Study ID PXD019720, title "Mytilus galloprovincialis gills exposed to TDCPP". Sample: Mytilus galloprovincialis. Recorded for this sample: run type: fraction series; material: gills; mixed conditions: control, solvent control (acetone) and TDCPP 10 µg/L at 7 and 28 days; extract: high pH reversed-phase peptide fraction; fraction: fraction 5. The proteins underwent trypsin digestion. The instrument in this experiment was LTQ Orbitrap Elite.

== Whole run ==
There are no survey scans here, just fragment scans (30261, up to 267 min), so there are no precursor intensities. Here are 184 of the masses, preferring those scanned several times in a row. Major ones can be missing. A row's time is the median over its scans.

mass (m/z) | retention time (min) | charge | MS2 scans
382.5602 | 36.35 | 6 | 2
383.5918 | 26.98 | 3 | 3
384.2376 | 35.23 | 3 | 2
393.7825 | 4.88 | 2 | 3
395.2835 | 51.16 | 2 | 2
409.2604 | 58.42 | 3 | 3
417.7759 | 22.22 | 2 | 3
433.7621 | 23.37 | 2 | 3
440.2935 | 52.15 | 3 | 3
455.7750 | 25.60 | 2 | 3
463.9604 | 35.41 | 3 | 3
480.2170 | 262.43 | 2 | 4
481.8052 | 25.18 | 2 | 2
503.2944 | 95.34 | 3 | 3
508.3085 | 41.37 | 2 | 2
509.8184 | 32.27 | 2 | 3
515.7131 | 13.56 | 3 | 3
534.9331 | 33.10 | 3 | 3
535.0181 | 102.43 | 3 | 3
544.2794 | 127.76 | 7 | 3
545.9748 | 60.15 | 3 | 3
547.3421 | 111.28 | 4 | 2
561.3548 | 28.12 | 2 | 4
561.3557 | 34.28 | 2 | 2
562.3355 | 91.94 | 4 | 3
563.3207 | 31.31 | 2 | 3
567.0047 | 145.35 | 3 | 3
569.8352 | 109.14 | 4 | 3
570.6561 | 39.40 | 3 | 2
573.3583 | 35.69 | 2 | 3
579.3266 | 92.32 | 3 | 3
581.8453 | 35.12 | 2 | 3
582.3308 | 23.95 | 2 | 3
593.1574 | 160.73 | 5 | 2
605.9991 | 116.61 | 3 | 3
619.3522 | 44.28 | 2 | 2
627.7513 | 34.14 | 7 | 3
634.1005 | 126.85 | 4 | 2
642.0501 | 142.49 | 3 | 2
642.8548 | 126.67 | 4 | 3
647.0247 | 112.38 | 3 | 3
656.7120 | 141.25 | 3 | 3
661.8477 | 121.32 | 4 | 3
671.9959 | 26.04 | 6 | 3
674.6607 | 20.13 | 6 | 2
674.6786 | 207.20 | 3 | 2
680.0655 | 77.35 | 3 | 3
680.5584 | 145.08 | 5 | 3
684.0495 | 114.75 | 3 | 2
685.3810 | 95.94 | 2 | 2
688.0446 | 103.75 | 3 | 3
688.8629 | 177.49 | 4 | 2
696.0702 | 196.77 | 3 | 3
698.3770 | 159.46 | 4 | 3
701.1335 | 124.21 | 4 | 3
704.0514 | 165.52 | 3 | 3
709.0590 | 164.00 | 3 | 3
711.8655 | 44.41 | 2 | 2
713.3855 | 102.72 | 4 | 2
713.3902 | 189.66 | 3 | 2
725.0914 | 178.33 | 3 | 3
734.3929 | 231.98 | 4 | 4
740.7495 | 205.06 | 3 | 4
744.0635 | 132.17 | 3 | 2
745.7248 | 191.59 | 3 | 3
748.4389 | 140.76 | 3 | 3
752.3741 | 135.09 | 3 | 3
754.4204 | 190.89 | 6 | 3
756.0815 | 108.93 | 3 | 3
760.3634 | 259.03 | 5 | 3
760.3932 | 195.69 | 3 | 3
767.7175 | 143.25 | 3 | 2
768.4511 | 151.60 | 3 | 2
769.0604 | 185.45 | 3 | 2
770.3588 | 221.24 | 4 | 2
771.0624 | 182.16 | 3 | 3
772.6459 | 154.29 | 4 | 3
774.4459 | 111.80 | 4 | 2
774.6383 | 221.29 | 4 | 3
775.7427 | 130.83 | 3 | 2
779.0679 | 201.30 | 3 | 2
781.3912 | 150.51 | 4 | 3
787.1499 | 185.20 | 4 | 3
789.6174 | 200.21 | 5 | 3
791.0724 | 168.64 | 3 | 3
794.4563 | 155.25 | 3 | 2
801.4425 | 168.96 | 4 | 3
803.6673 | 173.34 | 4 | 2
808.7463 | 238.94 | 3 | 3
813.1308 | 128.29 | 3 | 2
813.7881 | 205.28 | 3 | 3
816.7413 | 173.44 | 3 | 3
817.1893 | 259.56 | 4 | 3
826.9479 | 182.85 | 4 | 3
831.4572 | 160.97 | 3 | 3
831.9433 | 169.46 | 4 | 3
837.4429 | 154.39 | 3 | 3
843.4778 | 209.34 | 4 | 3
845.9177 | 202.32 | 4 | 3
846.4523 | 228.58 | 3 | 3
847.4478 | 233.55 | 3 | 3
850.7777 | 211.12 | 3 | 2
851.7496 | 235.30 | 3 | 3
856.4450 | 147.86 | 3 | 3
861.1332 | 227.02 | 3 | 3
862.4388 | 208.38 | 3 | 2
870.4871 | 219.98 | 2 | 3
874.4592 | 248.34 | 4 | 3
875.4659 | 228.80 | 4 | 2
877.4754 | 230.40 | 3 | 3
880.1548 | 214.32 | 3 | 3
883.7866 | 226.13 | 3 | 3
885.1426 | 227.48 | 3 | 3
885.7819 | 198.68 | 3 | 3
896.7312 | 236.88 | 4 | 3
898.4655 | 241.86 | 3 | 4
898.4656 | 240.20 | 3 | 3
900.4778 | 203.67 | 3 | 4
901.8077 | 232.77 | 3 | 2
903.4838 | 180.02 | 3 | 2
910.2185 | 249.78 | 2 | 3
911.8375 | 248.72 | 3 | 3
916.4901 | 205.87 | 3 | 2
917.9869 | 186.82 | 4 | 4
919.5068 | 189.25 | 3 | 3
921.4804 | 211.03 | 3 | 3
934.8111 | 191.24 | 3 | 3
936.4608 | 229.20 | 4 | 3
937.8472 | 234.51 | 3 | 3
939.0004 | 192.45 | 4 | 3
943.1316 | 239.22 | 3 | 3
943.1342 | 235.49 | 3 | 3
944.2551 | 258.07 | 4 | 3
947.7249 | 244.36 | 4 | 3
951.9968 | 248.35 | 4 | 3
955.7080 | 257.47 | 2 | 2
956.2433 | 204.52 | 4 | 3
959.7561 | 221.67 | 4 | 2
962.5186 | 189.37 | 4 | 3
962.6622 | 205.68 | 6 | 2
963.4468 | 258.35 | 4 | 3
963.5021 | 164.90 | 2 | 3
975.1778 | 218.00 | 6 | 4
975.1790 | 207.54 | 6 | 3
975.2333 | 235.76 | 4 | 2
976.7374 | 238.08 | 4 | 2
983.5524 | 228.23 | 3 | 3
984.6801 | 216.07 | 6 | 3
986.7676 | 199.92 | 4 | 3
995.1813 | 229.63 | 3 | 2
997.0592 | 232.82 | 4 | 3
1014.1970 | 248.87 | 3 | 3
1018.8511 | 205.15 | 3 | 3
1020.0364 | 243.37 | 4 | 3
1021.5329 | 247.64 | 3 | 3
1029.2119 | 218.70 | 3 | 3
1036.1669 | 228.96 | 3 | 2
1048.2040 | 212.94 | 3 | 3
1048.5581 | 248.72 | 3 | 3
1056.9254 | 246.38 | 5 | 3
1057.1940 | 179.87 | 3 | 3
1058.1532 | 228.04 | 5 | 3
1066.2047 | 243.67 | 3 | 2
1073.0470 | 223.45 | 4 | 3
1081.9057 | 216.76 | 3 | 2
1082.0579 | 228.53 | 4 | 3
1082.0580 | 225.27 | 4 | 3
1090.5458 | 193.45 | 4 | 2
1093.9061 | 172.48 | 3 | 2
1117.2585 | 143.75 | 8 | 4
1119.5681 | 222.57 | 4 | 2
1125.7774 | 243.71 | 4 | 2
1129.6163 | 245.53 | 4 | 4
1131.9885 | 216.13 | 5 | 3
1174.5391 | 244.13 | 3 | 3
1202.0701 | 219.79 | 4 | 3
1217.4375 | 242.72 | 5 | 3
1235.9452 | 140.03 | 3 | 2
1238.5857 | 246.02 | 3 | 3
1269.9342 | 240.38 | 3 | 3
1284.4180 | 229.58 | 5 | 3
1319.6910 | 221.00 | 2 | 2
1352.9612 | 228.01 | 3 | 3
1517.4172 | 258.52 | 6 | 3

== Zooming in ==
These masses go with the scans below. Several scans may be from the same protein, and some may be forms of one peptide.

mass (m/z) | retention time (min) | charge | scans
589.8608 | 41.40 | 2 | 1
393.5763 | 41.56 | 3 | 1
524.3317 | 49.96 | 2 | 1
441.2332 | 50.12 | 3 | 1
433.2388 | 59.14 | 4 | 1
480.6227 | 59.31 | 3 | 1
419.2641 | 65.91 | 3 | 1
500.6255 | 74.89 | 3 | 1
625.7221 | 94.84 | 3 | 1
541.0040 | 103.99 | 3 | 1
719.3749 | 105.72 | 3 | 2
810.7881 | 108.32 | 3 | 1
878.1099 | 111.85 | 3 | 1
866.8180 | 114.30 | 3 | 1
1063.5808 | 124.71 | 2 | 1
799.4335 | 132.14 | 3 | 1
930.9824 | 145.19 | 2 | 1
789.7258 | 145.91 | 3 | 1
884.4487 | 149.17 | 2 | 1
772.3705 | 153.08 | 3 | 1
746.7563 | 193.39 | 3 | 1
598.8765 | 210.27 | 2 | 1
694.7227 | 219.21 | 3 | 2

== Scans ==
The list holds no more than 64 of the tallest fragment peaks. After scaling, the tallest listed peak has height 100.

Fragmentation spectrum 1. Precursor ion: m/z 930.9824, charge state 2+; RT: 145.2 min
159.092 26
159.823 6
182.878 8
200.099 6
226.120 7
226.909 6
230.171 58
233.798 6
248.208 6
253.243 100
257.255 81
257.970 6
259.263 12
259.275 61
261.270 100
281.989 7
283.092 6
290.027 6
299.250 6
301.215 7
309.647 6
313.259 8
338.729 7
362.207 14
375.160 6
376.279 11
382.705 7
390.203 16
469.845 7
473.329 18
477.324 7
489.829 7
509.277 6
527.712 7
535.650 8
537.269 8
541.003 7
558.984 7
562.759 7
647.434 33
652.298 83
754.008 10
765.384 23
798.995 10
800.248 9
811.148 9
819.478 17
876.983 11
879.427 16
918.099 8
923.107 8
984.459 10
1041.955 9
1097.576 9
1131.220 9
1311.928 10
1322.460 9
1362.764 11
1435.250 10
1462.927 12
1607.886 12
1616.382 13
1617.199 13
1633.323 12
Rank 1: [TMT6plex]-C[Carbamidomethyl]FDINYGN[Deamidated]GITK[TMT6plex]
Certainty: strong
Competing matches: -
Labelled peaks: tag ion 230.17, a1 362.21, y1 376.28, b1 390.20, y2 477.32, a2 509.28, b2 537.27, y4 647.43, b3 652.30, b4 765.38, y6 819.48, b5 879.43

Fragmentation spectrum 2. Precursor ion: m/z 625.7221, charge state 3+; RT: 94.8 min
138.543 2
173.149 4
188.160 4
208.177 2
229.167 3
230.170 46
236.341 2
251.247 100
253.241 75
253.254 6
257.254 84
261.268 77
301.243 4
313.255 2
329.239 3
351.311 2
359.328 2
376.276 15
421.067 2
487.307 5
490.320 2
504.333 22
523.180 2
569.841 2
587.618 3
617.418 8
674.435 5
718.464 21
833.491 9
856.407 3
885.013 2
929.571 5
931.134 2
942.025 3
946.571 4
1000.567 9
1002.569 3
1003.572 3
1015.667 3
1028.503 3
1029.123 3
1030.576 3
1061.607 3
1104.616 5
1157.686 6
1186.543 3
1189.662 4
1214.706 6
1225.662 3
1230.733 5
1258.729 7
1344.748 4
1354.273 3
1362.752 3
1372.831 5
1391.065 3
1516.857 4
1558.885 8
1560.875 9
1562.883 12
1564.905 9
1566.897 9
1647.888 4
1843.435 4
Rank 1: [TMT6plex]-VK[TMT6plex]ENLDTIQK[TMT6plex]
Certainty: very strong
Competing matches: -
Labelled peaks: tag ion 230.17, a1 301.24, b1 329.24, y1 376.28, y2-17 487.31, y2 504.33, y3 617.42, y4 718.46, y5 833.49, b4 929.57, y6 946.57, b6 1157.69, y8 1189.66, b7 1258.73

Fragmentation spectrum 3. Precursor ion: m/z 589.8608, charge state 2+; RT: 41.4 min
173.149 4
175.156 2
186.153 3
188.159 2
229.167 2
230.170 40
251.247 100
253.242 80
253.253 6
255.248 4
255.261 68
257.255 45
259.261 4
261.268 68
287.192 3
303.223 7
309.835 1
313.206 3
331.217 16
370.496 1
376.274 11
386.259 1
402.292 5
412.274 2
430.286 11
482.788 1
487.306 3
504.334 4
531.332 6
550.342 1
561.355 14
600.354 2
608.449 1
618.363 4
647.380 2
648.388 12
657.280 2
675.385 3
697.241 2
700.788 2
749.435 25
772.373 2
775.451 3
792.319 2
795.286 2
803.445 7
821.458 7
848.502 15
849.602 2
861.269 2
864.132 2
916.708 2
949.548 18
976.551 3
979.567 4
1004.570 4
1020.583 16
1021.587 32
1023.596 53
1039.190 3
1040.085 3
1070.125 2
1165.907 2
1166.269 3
Rank 1: [TMT6plex]-TVTSGQK[TMT6plex]
Certainty: very strong
Competing matches: -
Labelled peaks: tag ion 230.17, a1 303.22, b1 331.22, y1 376.27, a2 402.29, b2-18 412.27, b2 430.29, y2-17 487.31, y2 504.33, b3 531.33, y3 561.36, b4-18 600.35, b4 618.36, y4 648.39, b5 675.39, y5 749.44, a6 775.45, b6 803.45, y6 848.50

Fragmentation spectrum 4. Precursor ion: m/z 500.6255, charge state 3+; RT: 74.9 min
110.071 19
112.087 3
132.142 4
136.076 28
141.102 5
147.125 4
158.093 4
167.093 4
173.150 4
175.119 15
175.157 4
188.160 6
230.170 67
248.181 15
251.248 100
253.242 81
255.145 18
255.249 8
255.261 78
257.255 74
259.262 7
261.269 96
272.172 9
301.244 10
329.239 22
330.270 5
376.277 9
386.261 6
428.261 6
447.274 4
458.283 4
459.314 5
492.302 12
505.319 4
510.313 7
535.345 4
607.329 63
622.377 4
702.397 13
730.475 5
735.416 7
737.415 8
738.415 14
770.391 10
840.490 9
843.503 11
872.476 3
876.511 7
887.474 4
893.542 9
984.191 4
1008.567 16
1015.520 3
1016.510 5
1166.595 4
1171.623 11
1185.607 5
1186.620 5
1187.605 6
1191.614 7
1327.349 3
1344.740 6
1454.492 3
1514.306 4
Rank 1: [TMT6plex]-VYN[Deamidated]YTK[TMT6plex]PR
Certainty: very strong
Competing matches: -
Labelled peaks: immonium R-17 112.09, immonium Y 136.08, y1-17 158.09, y1 175.12, tag ion 230.17, y2-17 255.15, y2 272.17, a1 301.24, b1 329.24, y5^2+ 447.27, b2 492.30, b3 607.33, internal YTK[TMT6plex] 622.38, y4 730.48, b4 770.39, y5-17 876.51, y5 893.54, y6 1008.57, y7 1171.62

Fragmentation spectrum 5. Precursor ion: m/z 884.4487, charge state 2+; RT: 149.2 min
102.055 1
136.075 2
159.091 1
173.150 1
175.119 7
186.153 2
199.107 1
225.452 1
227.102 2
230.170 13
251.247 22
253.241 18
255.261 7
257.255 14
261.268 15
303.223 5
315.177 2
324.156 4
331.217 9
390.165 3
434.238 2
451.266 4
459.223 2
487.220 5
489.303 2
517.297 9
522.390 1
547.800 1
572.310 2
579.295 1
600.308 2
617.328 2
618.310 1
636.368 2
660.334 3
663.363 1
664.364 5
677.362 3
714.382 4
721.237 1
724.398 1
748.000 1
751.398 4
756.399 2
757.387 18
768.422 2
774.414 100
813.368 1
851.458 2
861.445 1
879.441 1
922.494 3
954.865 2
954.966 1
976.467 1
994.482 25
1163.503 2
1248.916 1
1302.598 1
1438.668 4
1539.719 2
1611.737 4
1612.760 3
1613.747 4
Rank 1: [TMT6plex]-TWFSQDPPEYIR
Certainty: very strong
Competing matches: -
Labelled peaks: immonium E 102.06, immonium Y 136.08, immonium W 159.09, y1 175.12, internal PE-28 199.11, internal PE 227.10, tag ion 230.17, a1 303.22, internal PPE 324.16, b1 331.22, internal PEY 390.17, y3-17 434.24, y3 451.27, internal PPEY 487.22, a2 489.30, b2 517.30, a3 636.37, y5-17 660.33, b3 664.36, y5 677.36, b4 751.40, y6-18 756.40, y6-17 757.39, y6 774.41, b5-18 861.45, b6-18 976.47, b6 994.48

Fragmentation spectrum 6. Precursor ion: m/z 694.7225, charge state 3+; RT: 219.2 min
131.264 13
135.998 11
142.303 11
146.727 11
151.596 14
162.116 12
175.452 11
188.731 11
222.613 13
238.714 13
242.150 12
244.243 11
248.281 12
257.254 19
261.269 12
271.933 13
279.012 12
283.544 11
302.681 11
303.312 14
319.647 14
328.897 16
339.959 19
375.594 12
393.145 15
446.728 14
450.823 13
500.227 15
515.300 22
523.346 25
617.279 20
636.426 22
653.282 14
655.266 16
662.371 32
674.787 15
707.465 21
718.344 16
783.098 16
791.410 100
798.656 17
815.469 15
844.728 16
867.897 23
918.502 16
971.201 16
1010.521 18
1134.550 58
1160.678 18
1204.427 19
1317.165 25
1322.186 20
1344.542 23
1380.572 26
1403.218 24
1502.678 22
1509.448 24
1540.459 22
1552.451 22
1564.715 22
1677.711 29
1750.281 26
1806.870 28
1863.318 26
Rank 1: [TMT6plex]-DVAFEVEDLQAIFK[TMT6plex]
Certainty: very strong
Competing matches: -
Labelled peaks: b3 515.30, y2 523.35, y3 636.43, b4 662.37, y4 707.47, b5 791.41, b8 1134.55

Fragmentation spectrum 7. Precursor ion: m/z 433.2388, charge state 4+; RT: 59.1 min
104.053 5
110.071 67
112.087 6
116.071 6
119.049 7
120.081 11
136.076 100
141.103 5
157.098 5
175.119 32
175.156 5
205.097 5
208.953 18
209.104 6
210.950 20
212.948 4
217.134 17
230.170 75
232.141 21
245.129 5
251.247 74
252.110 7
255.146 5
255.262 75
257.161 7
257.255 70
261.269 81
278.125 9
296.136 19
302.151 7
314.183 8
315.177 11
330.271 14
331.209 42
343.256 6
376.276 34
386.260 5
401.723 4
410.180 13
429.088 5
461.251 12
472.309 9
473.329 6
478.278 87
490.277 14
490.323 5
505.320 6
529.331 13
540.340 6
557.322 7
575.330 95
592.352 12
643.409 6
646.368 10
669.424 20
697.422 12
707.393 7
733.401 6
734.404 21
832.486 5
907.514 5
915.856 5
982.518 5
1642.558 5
Rank 1: SAHNK[TMT6plex]GPAYPFGVR
Certainty: very strong
Competing matches: -
Labelled peaks: immonium H 110.07, immonium R-17 112.09, immonium F 120.08, immonium Y 136.08, y1 175.12, tag ion 230.17, y2-17 257.16, b3-18 278.13, b3 296.14, internal PFG 302.15, y3-17 314.18, y3 331.21, b4 410.18, y4 478.28, internal NK[TMT6plex]G 529.33, y5 575.33

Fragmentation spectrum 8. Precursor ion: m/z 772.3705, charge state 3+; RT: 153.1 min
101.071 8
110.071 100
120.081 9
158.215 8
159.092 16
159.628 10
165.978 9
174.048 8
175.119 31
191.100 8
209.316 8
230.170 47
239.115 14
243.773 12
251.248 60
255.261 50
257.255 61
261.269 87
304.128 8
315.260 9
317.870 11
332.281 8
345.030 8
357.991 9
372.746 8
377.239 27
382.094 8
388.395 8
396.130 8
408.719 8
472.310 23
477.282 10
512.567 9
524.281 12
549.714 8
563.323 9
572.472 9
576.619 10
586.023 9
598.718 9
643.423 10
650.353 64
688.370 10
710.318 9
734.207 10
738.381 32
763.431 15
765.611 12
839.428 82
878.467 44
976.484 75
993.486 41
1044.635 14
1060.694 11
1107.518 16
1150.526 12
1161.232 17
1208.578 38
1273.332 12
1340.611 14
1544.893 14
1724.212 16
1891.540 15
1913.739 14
Rank 1: [TMT6plex]-FWSIDDSQMHTEYSALR
Certainty: very strong
Competing matches: -
Labelled peaks: immonium Q 101.07, immonium H 110.07, immonium F 120.08, immonium W 159.09, y1 175.12, tag ion 230.17, internal HT 239.12, b1 377.24, b2 563.32, b3 650.35, y12-18^2+ 710.32, y6 738.38, b4 763.43, y7 839.43, b5 878.47, y8 976.48, b6 993.49, y9 1107.52, b8 1208.58

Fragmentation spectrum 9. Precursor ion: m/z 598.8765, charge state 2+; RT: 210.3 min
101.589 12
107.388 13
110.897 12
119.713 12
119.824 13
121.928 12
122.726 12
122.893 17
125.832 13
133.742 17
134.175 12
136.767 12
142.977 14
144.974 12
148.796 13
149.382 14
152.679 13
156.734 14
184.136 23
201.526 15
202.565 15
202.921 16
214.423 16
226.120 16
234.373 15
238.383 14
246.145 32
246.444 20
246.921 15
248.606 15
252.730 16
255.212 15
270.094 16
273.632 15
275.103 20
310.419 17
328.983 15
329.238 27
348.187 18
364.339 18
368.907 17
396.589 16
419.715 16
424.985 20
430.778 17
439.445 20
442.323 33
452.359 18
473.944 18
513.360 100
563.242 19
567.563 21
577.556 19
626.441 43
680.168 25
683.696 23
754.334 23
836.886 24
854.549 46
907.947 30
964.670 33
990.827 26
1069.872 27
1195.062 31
Rank 1: [TMT6plex]-VLAILDPQV
Certainty: moderate
Competing matches: -
Labelled peaks: y2 246.15, b1 329.24, b2 442.32, b3 513.36, b4 626.44, b6 854.55

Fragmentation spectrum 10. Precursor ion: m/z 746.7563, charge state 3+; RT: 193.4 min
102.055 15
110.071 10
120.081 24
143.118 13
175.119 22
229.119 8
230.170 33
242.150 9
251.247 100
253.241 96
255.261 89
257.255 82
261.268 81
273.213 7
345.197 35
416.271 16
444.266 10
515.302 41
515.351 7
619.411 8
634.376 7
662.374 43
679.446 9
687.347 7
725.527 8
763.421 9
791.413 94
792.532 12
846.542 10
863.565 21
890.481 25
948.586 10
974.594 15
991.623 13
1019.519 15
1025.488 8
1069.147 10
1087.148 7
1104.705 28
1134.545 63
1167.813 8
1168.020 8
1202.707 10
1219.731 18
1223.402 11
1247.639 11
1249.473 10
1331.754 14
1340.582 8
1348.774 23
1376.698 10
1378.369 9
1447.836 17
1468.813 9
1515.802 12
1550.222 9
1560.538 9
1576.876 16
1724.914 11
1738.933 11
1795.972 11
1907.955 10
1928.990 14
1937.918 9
Against scan 6, this peptide measures about 156.10 Da heavier. The peaks in common include that scan's b3, b4, b5 and b8. Moved by the same mass: scan 6's y2 to 679.45 (y3 here), y3 to 792.53 (y4 here), y4 to 863.57 (y5 here).
Rank 1: [TMT6plex]-DVAFEVEDLQAIFK[TMT6plex]R
Certainty: very strong
Competing matches: -
Labelled peaks: immonium E 102.06, immonium F 120.08, y1 175.12, internal EV 229.12, tag ion 230.17, internal LQ 242.15, b1 345.20, a2 416.27, b2 444.27, b3 515.30, y2-17 515.35, a4 634.38, b4 662.37, y3 679.45, a5 763.42, b5 791.41, y4 792.53, y5-17 846.54, y5 863.57, b6 890.48, y6-17 974.59, y6 991.62, b7 1019.52, y7 1104.71, b8 1134.55, y8-17 1202.71, y8 1219.73, b9 1247.64, y9-17 1331.75, y9 1348.77, y10 1447.84, y11 1576.88

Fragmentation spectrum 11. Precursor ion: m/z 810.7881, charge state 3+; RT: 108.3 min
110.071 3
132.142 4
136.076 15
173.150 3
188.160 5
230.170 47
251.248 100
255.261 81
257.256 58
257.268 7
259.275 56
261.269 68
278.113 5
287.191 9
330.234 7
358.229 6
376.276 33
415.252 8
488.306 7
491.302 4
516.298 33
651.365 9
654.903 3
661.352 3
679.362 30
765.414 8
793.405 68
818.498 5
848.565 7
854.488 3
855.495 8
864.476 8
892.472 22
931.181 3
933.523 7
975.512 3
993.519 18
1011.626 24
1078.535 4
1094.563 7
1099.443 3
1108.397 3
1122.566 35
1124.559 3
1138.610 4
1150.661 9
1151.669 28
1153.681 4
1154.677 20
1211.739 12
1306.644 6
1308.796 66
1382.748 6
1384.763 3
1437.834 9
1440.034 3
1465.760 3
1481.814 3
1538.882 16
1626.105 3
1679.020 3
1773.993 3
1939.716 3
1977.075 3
Rank 1: [TMT6plex]-GAGTYNVTEPSIYK[TMT6plex]DK[TMT6plex]
Certainty: very strong
Competing matches: -
Labelled peaks: immonium Y 136.08, tag ion 230.17, internal YN 278.11, b1 287.19, a2 330.23, b2 358.23, y1 376.28, b3 415.25, a4 488.31, y2 491.30, b4 516.30, a5 651.37, y7^2+ 654.90, b5-18 661.35, b5 679.36, a6 765.41, b6 793.41, internal PSIYK[TMT6plex] 818.50, y3 848.57, a7 864.48, b7 892.47, internal PSIYK[TMT6plex]D 933.52, b8-18 975.51, b8 993.52, y4 1011.63, a9 1094.56, b9 1122.57, y6 1211.74, b11 1306.64, y7 1308.80, y8 1437.83, y9 1538.88

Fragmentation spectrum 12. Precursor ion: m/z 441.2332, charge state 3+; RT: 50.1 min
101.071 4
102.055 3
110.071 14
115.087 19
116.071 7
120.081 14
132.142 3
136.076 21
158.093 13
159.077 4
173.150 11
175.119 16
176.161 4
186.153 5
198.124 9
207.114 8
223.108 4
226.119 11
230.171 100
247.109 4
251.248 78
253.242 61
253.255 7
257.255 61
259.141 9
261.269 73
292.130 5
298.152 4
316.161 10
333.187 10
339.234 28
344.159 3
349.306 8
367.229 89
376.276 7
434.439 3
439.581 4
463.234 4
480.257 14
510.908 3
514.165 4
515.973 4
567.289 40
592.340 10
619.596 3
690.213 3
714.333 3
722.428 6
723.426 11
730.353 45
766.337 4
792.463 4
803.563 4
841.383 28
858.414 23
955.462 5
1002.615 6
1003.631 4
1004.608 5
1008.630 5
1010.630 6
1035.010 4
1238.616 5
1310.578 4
Rank 1: [TMT6plex]-HPQYSFGTR
Certainty: very strong
Competing matches: -
Labelled peaks: immonium Q 101.07, immonium H 110.07, immonium F 120.08, immonium Y 136.08, y1-17 158.09, y1 175.12, tag ion 230.17, y2-17 259.14, internal SFG 292.13, y3-17 316.16, y3 333.19, a1 339.23, b1 367.23, y4-17 463.23, y4 480.26, y5 567.29, b3 592.34, y6 730.35, y7-17 841.38, y7 858.41, y8 955.46

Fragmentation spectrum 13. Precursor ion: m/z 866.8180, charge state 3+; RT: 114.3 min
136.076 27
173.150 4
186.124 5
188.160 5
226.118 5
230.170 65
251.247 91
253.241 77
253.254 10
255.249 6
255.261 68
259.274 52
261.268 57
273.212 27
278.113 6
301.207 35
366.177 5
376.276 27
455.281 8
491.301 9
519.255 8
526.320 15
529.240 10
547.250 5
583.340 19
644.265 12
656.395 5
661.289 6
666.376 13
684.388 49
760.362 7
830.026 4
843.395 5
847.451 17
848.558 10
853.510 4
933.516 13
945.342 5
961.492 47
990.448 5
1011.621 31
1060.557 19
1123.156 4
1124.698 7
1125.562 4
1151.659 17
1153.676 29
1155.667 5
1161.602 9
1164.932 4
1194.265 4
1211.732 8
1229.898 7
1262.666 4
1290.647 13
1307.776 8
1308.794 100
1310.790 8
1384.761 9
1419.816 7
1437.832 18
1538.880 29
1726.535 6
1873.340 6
Against scan 11, this peptide measures about 168.09 Da heavier. Recurring here: scan 11's y1, y2, y3, y4, y6, y7, y8 and y9. Shifted by that mass: scan 11's b1 to 455.28 (b3 here), b2 to 526.32 (b4 here), b3 to 583.34 (b5 here), b4 to 684.39 (b6 here), b5 to 847.45 (b7 here).
Rank 1: [TMT6plex]-APGAGTYNVTEPSIYK[TMT6plex]DK[TMT6plex]
Certainty: very strong
Competing matches: -
Labelled peaks: immonium Y 136.08, internal PGA 226.12, tag ion 230.17, a1 273.21, internal YN 278.11, b1 301.21, y1 376.28, b3 455.28, y2 491.30, b4 526.32, internal PGAGTY 547.25, b5 583.34, a6 656.40, b6-18 666.38, b6 684.39, b7 847.45, y3 848.56, internal PSIYK[TMT6plex]D 933.52, b8 961.49, y4 1011.62, b9 1060.56, y5 1124.70, b10 1161.60, y6 1211.73, b11 1290.65, y7 1308.79, y8-18 1419.82, y8 1437.83, y9 1538.88

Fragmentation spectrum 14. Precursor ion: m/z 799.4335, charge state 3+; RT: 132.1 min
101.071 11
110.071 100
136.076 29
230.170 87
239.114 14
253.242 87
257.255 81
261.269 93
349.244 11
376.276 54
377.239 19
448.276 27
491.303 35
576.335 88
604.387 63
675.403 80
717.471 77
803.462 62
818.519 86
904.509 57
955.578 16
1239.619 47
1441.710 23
Rank 1: [TMT6plex]-FAQVQTYGDTTHTLIDK[TMT6plex]
Certainty: very strong
Competing matches: -
Labelled peaks: immonium Q 101.07, immonium H 110.07, immonium Y 136.08, tag ion 230.17, internal TH 239.11, a1 349.24, y1 376.28, b1 377.24, b2 448.28, y2 491.30, b3 576.34, y3 604.39, b4 675.40, y4 717.47, b5 803.46, y5 818.52, b6 904.51, y6 955.58, b9 1239.62, b11 1441.71

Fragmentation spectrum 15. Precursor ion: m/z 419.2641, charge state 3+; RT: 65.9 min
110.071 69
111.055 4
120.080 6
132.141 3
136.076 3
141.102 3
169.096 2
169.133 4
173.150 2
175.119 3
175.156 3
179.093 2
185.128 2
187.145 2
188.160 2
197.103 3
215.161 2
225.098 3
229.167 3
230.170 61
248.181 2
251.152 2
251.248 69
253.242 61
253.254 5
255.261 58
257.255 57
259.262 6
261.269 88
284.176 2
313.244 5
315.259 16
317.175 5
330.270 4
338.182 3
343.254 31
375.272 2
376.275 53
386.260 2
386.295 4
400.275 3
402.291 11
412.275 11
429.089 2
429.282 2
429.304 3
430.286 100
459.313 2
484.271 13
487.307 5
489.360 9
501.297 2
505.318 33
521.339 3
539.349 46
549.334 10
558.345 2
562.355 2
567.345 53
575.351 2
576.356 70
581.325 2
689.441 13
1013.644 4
Rank 1: [TMT6plex]-ISHLAEK[TMT6plex]
Certainty: very strong
Competing matches: -
Labelled peaks: immonium H 110.07, internal LA 185.13, internal SH-28 197.10, internal SH 225.10, tag ion 230.17, internal HL 251.15, b3^2+ 284.18, a1 315.26, internal SHL 338.18, b1 343.25, y1 376.28, a2 402.29, b2-18 412.28, b2 430.29, y2-18 487.31, y2 505.32, a3 539.35, b3-18 549.33, y3-18 558.35, b3 567.35, y3 576.36, y4 689.44

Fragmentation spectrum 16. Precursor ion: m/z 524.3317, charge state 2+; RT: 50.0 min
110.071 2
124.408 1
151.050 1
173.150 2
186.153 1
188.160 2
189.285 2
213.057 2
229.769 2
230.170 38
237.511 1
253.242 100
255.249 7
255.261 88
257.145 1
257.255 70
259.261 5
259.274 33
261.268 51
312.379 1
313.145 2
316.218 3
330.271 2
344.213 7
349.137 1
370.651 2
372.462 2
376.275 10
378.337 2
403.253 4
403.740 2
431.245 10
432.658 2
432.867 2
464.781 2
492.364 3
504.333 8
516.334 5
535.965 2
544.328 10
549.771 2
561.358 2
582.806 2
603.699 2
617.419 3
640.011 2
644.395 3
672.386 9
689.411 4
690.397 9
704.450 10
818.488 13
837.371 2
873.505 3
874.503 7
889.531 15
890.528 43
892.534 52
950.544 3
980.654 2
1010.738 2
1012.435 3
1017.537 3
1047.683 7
Rank 1: no peptide assigned

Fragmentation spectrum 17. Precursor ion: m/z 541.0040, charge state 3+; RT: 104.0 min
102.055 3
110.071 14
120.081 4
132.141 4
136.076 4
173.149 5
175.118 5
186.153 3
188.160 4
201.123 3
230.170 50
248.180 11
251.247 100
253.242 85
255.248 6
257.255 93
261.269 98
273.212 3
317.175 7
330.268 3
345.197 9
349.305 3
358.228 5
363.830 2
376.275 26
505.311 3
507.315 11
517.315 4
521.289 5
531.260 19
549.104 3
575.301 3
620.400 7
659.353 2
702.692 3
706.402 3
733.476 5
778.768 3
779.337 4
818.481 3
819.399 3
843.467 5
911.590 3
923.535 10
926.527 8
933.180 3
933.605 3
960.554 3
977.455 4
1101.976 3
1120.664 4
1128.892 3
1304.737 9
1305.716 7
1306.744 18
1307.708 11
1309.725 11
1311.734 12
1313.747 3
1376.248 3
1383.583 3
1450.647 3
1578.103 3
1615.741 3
Rank 1: [TMT6plex]-DADK[TMT6plex]LIMK[TMT6plex]
Certainty: strong
Competing matches: -
Labelled peaks: tag ion 230.17, b1 345.20, y1 376.28, y2 507.32, b3 531.26, y3 620.40, y4 733.48

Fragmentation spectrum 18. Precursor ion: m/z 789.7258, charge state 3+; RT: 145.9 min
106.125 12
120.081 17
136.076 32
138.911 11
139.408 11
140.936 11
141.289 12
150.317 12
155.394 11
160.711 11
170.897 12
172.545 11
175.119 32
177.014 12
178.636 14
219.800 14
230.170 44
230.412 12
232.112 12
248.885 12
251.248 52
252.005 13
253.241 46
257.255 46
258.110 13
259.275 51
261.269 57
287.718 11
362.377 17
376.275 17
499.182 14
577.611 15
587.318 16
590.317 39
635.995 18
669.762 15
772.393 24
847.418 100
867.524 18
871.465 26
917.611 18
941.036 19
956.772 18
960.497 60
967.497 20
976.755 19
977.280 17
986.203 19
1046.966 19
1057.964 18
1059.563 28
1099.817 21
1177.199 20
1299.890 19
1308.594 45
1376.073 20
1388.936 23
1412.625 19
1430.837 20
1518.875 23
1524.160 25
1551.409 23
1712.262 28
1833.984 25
Rank 1: [TMT6plex]-TC[Carbamidomethyl]VQELVYNC[Carbamidomethyl]VNAPVTDR
Certainty: strong
Competing matches: -
Labelled peaks: immonium Y 136.08, y1 175.12, tag ion 230.17, y5 587.32, b3 590.32, y7 772.39, b5 847.42, y8 871.47, b6 960.50, b7 1059.56, y11 1308.59

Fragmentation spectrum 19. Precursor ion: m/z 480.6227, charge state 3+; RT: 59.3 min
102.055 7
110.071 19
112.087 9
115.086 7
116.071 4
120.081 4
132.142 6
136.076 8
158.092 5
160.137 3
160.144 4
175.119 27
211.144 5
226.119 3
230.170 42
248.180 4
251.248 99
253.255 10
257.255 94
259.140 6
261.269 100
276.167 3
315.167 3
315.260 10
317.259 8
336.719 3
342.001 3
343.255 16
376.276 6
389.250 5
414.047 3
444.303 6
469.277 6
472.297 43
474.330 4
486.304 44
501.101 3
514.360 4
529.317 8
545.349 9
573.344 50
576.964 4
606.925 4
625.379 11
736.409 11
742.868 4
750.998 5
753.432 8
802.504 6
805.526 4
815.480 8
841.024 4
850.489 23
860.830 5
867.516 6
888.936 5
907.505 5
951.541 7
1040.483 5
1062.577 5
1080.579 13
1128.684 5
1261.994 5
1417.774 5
Rank 1: [TMT6plex]-LETPQRPITR
Certainty: very strong
Competing matches: -
Labelled peaks: immonium E 102.06, immonium R-17 112.09, y1-17 158.09, y1 175.12, tag ion 230.17, y2-17 259.14, y2 276.17, a1 315.26, b1 343.26, y3 389.25, a2 444.30, y4-17 469.28, b2 472.30, y4 486.30, a3 545.35, b3 573.34, y5-17 625.38, y6-17 753.43, y7-17 850.49, y7 867.52, y8-17 951.54, y9-17 1080.58

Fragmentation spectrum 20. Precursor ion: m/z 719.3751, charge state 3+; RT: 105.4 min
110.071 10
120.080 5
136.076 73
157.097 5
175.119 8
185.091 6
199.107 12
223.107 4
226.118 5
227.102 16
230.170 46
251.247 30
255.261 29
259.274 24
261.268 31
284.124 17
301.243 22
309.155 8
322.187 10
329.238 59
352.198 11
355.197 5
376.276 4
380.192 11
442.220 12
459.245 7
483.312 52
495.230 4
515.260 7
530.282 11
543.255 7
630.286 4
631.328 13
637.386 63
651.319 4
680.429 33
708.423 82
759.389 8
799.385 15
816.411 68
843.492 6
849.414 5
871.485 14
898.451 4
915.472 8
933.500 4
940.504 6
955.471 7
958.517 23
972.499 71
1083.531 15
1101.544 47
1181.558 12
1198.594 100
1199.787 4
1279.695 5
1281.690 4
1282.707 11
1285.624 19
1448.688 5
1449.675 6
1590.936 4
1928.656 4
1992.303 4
Rank 1: [TMT6plex]-VPGPGAYSPEGVGQTAHFR
Certainty: very strong
Competing matches: -
Labelled peaks: immonium H 110.07, immonium F 120.08, immonium Y 136.08, internal GV 157.10, y1 175.12, internal SP 185.09, internal PE-28 199.11, internal PGA 226.12, internal PE 227.10, tag ion 230.17, internal PEG 284.12, a1 301.24, internal PGPG 309.16, y2 322.19, b1 329.24, internal PGPGA 380.19, y3-17 442.22, y3 459.25, b3 483.31, y4 530.28, internal PGPGAY 543.26, y5 631.33, b5 637.39, a6 680.43, b6 708.42, y6 759.39, y7-17 799.39, y7 816.41, a7 843.49, b7 871.49, y8-17 898.45, y8 915.47, b8-18 940.50, y9-17 955.47, b8 958.52, y9 972.50, y10-18 1083.53, y10 1101.54, y11-17 1181.56, y11 1198.59, y12 1285.62, y13 1448.69

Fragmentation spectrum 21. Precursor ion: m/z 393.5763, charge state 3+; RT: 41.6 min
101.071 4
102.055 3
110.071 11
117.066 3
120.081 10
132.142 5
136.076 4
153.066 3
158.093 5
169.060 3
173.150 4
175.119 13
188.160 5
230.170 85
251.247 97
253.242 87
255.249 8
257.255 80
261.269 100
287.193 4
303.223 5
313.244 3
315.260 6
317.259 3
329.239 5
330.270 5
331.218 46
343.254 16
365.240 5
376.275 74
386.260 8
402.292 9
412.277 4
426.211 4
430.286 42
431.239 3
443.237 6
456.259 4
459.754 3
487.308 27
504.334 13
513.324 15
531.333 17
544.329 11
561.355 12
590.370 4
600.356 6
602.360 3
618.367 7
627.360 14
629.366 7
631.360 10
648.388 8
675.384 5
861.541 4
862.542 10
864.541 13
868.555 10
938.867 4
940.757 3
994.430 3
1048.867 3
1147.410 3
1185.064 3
The same neutral mass as scan 3, in a different charge state and at about the same time. Recurring here: that scan's b2, b3, b4, b5, y1, y2, y3 and y4.
Rank 1: [TMT6plex]-TVTSGQK[TMT6plex]
Certainty: very strong
Competing matches: -
Labelled peaks: immonium Q 101.07, tag ion 230.17, a1 303.22, b1 331.22, y1 376.28, a2 402.29, b2-18 412.28, b2 430.29, y2-17 487.31, y2 504.33, b3-18 513.32, b3 531.33, y3-17 544.33, y3 561.36, a4 590.37, b4-18 600.36, b4 618.37, y4-17 631.36, y4 648.39, b5 675.38

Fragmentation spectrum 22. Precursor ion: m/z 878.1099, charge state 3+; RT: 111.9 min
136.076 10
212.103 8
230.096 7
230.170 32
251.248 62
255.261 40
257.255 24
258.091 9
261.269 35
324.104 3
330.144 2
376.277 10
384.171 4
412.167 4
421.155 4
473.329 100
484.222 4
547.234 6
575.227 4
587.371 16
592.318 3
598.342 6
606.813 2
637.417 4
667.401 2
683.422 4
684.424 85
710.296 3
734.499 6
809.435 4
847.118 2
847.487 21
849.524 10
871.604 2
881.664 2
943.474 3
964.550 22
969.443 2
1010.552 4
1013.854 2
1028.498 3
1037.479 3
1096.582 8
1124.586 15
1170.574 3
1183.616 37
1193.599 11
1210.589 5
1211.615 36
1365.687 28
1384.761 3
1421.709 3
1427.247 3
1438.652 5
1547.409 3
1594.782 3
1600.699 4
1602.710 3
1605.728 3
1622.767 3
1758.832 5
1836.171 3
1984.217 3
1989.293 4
Rank 1: [TMT6plex]-FK[TMT6plex]DDC[Carbamidomethyl]SPGPC[Carbamidomethyl]YYPNPK[TMT6plex]
Certainty: very strong
Competing matches: -
Labelled peaks: immonium Y 136.08, internal PN 212.10, internal PC[Carbamidomethyl]-28 230.10, tag ion 230.17, internal PC[Carbamidomethyl] 258.09, internal C[Carbamidomethyl]Y 324.10, y1 376.28, internal PGPC[Carbamidomethyl] 412.17, internal PC[Carbamidomethyl]Y 421.16, y2 473.33, internal PGPC[Carbamidomethyl]Y 575.23, y3 587.37, y4-17 667.40, y4 684.42, b2 734.50, y5 847.49, b3 849.52, b4 964.55, y6 1010.55, a5 1096.58, b5 1124.59, y7 1170.57, a6 1183.62, b6-18 1193.60, b6 1211.62, b8 1365.69, y10 1421.71, a10 1594.78, b10 1622.77

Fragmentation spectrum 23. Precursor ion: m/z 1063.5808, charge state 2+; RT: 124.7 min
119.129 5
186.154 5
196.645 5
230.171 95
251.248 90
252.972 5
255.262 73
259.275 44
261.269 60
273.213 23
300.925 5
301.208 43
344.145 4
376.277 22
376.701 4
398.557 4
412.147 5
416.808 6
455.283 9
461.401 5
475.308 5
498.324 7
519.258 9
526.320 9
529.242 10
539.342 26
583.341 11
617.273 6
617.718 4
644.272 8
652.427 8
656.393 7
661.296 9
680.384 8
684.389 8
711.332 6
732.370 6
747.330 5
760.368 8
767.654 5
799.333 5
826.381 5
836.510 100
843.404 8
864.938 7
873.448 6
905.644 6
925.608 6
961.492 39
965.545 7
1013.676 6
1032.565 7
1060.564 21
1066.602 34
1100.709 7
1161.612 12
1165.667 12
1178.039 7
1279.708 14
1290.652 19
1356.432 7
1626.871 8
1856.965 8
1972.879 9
Compared with scan 13, the neutral mass is about 472.29 Da lighter. Recurring here: that scan's b4, b5, b6, b8, b9, b10, b11 and y1. Moved by the same mass: that scan's y4 to 539.34 (y2 here), y5 to 652.43 (y3 here), y7 to 836.51 (y5 here), y8 to 965.55 (y6 here), y9 to 1066.60 (y7 here).
Rank 1: [TMT6plex]-APGAGTYNVTEPSIYK[TMT6plex]
Certainty: very strong
Competing matches: -
Labelled peaks: tag ion 230.17, a1 273.21, b1 301.21, y1 376.28, b3 455.28, a4 498.32, b4 526.32, y2 539.34, b5 583.34, y3 652.43, a6 656.39, b6 684.39, y5 836.51, b8 961.49, y6 965.55, a9 1032.57, b9 1060.56, y7 1066.60, b10 1161.61, y8 1165.67, y9 1279.71, b11 1290.65

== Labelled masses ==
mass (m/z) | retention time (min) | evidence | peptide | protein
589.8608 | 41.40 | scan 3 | [TMT6plex]-TVTSGQK[TMT6plex] | Outer dense fiber protein 3 (A0A8B6DGA0)
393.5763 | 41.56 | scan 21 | [TMT6plex]-TVTSGQK[TMT6plex] | Outer dense fiber protein 3 (A0A8B6DGA0)
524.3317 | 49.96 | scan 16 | unlabelled | -
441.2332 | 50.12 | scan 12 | [TMT6plex]-HPQYSFGTR | Outer dense fiber protein 3 (A0A8B6DGA0)
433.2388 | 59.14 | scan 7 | SAHNK[TMT6plex]GPAYPFGVR | Outer dense fiber protein 3 (A0A8B6DGA0)
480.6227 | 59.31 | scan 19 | [TMT6plex]-LETPQRPITR | Uncharacterized protein (A0A8B6G7P5)
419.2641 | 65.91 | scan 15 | [TMT6plex]-ISHLAEK[TMT6plex] | Uncharacterized protein (A0A8B6G7P5)
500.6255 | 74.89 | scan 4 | [TMT6plex]-VYN[Deamidated]YTK[TMT6plex]PR | Outer dense fiber protein 3 (A0A8B6DGA0)
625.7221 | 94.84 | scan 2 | [TMT6plex]-VK[TMT6plex]ENLDTIQK[TMT6plex] | 4-hydroxyphenylpyruvate dioxygenase (A0A8B6BF89)
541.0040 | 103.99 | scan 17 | [TMT6plex]-DADK[TMT6plex]LIMK[TMT6plex] | Isoleucine--tRNA ligase, cytoplasmic (A0A8B6DZ60)
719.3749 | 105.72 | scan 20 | [TMT6plex]-VPGPGAYSPEGVGQTAHFR | Outer dense fiber protein 3 (A0A8B6DGA0)
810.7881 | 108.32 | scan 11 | [TMT6plex]-GAGTYNVTEPSIYK[TMT6plex]DK[TMT6plex] | Outer dense fiber protein 3 (A0A8B6DGA0)
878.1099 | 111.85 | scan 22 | [TMT6plex]-FK[TMT6plex]DDC[Carbamidomethyl]SPGPC[Carbamidomethyl]YYPNPK[TMT6plex] | Outer dense fiber protein 3 (A0A8B6DGA0)
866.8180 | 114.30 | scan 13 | [TMT6plex]-APGAGTYNVTEPSIYK[TMT6plex]DK[TMT6plex] | Outer dense fiber protein 3 (A0A8B6DGA0)
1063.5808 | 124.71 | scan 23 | [TMT6plex]-APGAGTYNVTEPSIYK[TMT6plex] | Outer dense fiber protein 3 (A0A8B6DGA0)
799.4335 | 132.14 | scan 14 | [TMT6plex]-FAQVQTYGDTTHTLIDK[TMT6plex] | 4-hydroxyphenylpyruvate dioxygenase (A0A8B6BF89)
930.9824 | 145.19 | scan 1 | [TMT6plex]-C[Carbamidomethyl]FDINYGN[Deamidated]GITK[TMT6plex] | Fibrillin 1 (A0A8B6FAX5)
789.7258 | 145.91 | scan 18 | [TMT6plex]-TC[Carbamidomethyl]VQELVYNC[Carbamidomethyl]VNAPVTDR | Fibrillin 1 (A0A8B6FAX5)
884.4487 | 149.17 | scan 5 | [TMT6plex]-TWFSQDPPEYIR | Uncharacterized protein (A0A8B6GAU2)
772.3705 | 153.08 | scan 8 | [TMT6plex]-FWSIDDSQMHTEYSALR | 4-hydroxyphenylpyruvate dioxygenase (A0A8B6BF89)
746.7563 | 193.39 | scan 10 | [TMT6plex]-DVAFEVEDLQAIFK[TMT6plex]R | 4-hydroxyphenylpyruvate dioxygenase (A0A8B6BF89)
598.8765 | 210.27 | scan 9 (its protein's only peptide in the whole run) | [TMT6plex]-VLAILDPQV (uncertain) | Sulfhydryl light chain (A0A8B6H183), if the peptide is right (rests on one peptide)
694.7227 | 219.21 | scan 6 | [TMT6plex]-DVAFEVEDLQAIFK[TMT6plex] | 4-hydroxyphenylpyruvate dioxygenase (A0A8B6BF89)

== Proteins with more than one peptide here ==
- Scans 1 and 18: 2 peptides of Fibrillin 1 (MGAL_10B019865, A0A8B6FAX5). These scans cover residues 363-374 and 386-403 of its 663 residues.
- Scans 2, 6, 8, 10 and 14: 5 peptides of 4-hydroxyphenylpyruvate dioxygenase (MGAL_10B086676, A0A8B6BF89). These scans cover residues 14-28, 49-65, 125-141 and 226-235 of its 297 residues.
- Scans 3, 4, 7, 11, 12, 13, 20, 21, 22 and 23: 9 peptides of Outer dense fiber protein 3 (MGAL_10B080979, A0A8B6DGA0). These scans cover residues 2-9, 38-51, 55-70, 96-123, 147-153 and 176-193 of its 252 residues.
- Scans 15 and 19: 2 peptides of Uncharacterized protein (MGAL_10B031123, A0A8B6G7P5). These scans cover residues 1418-1427 and 1568-1574 of its 1822 residues.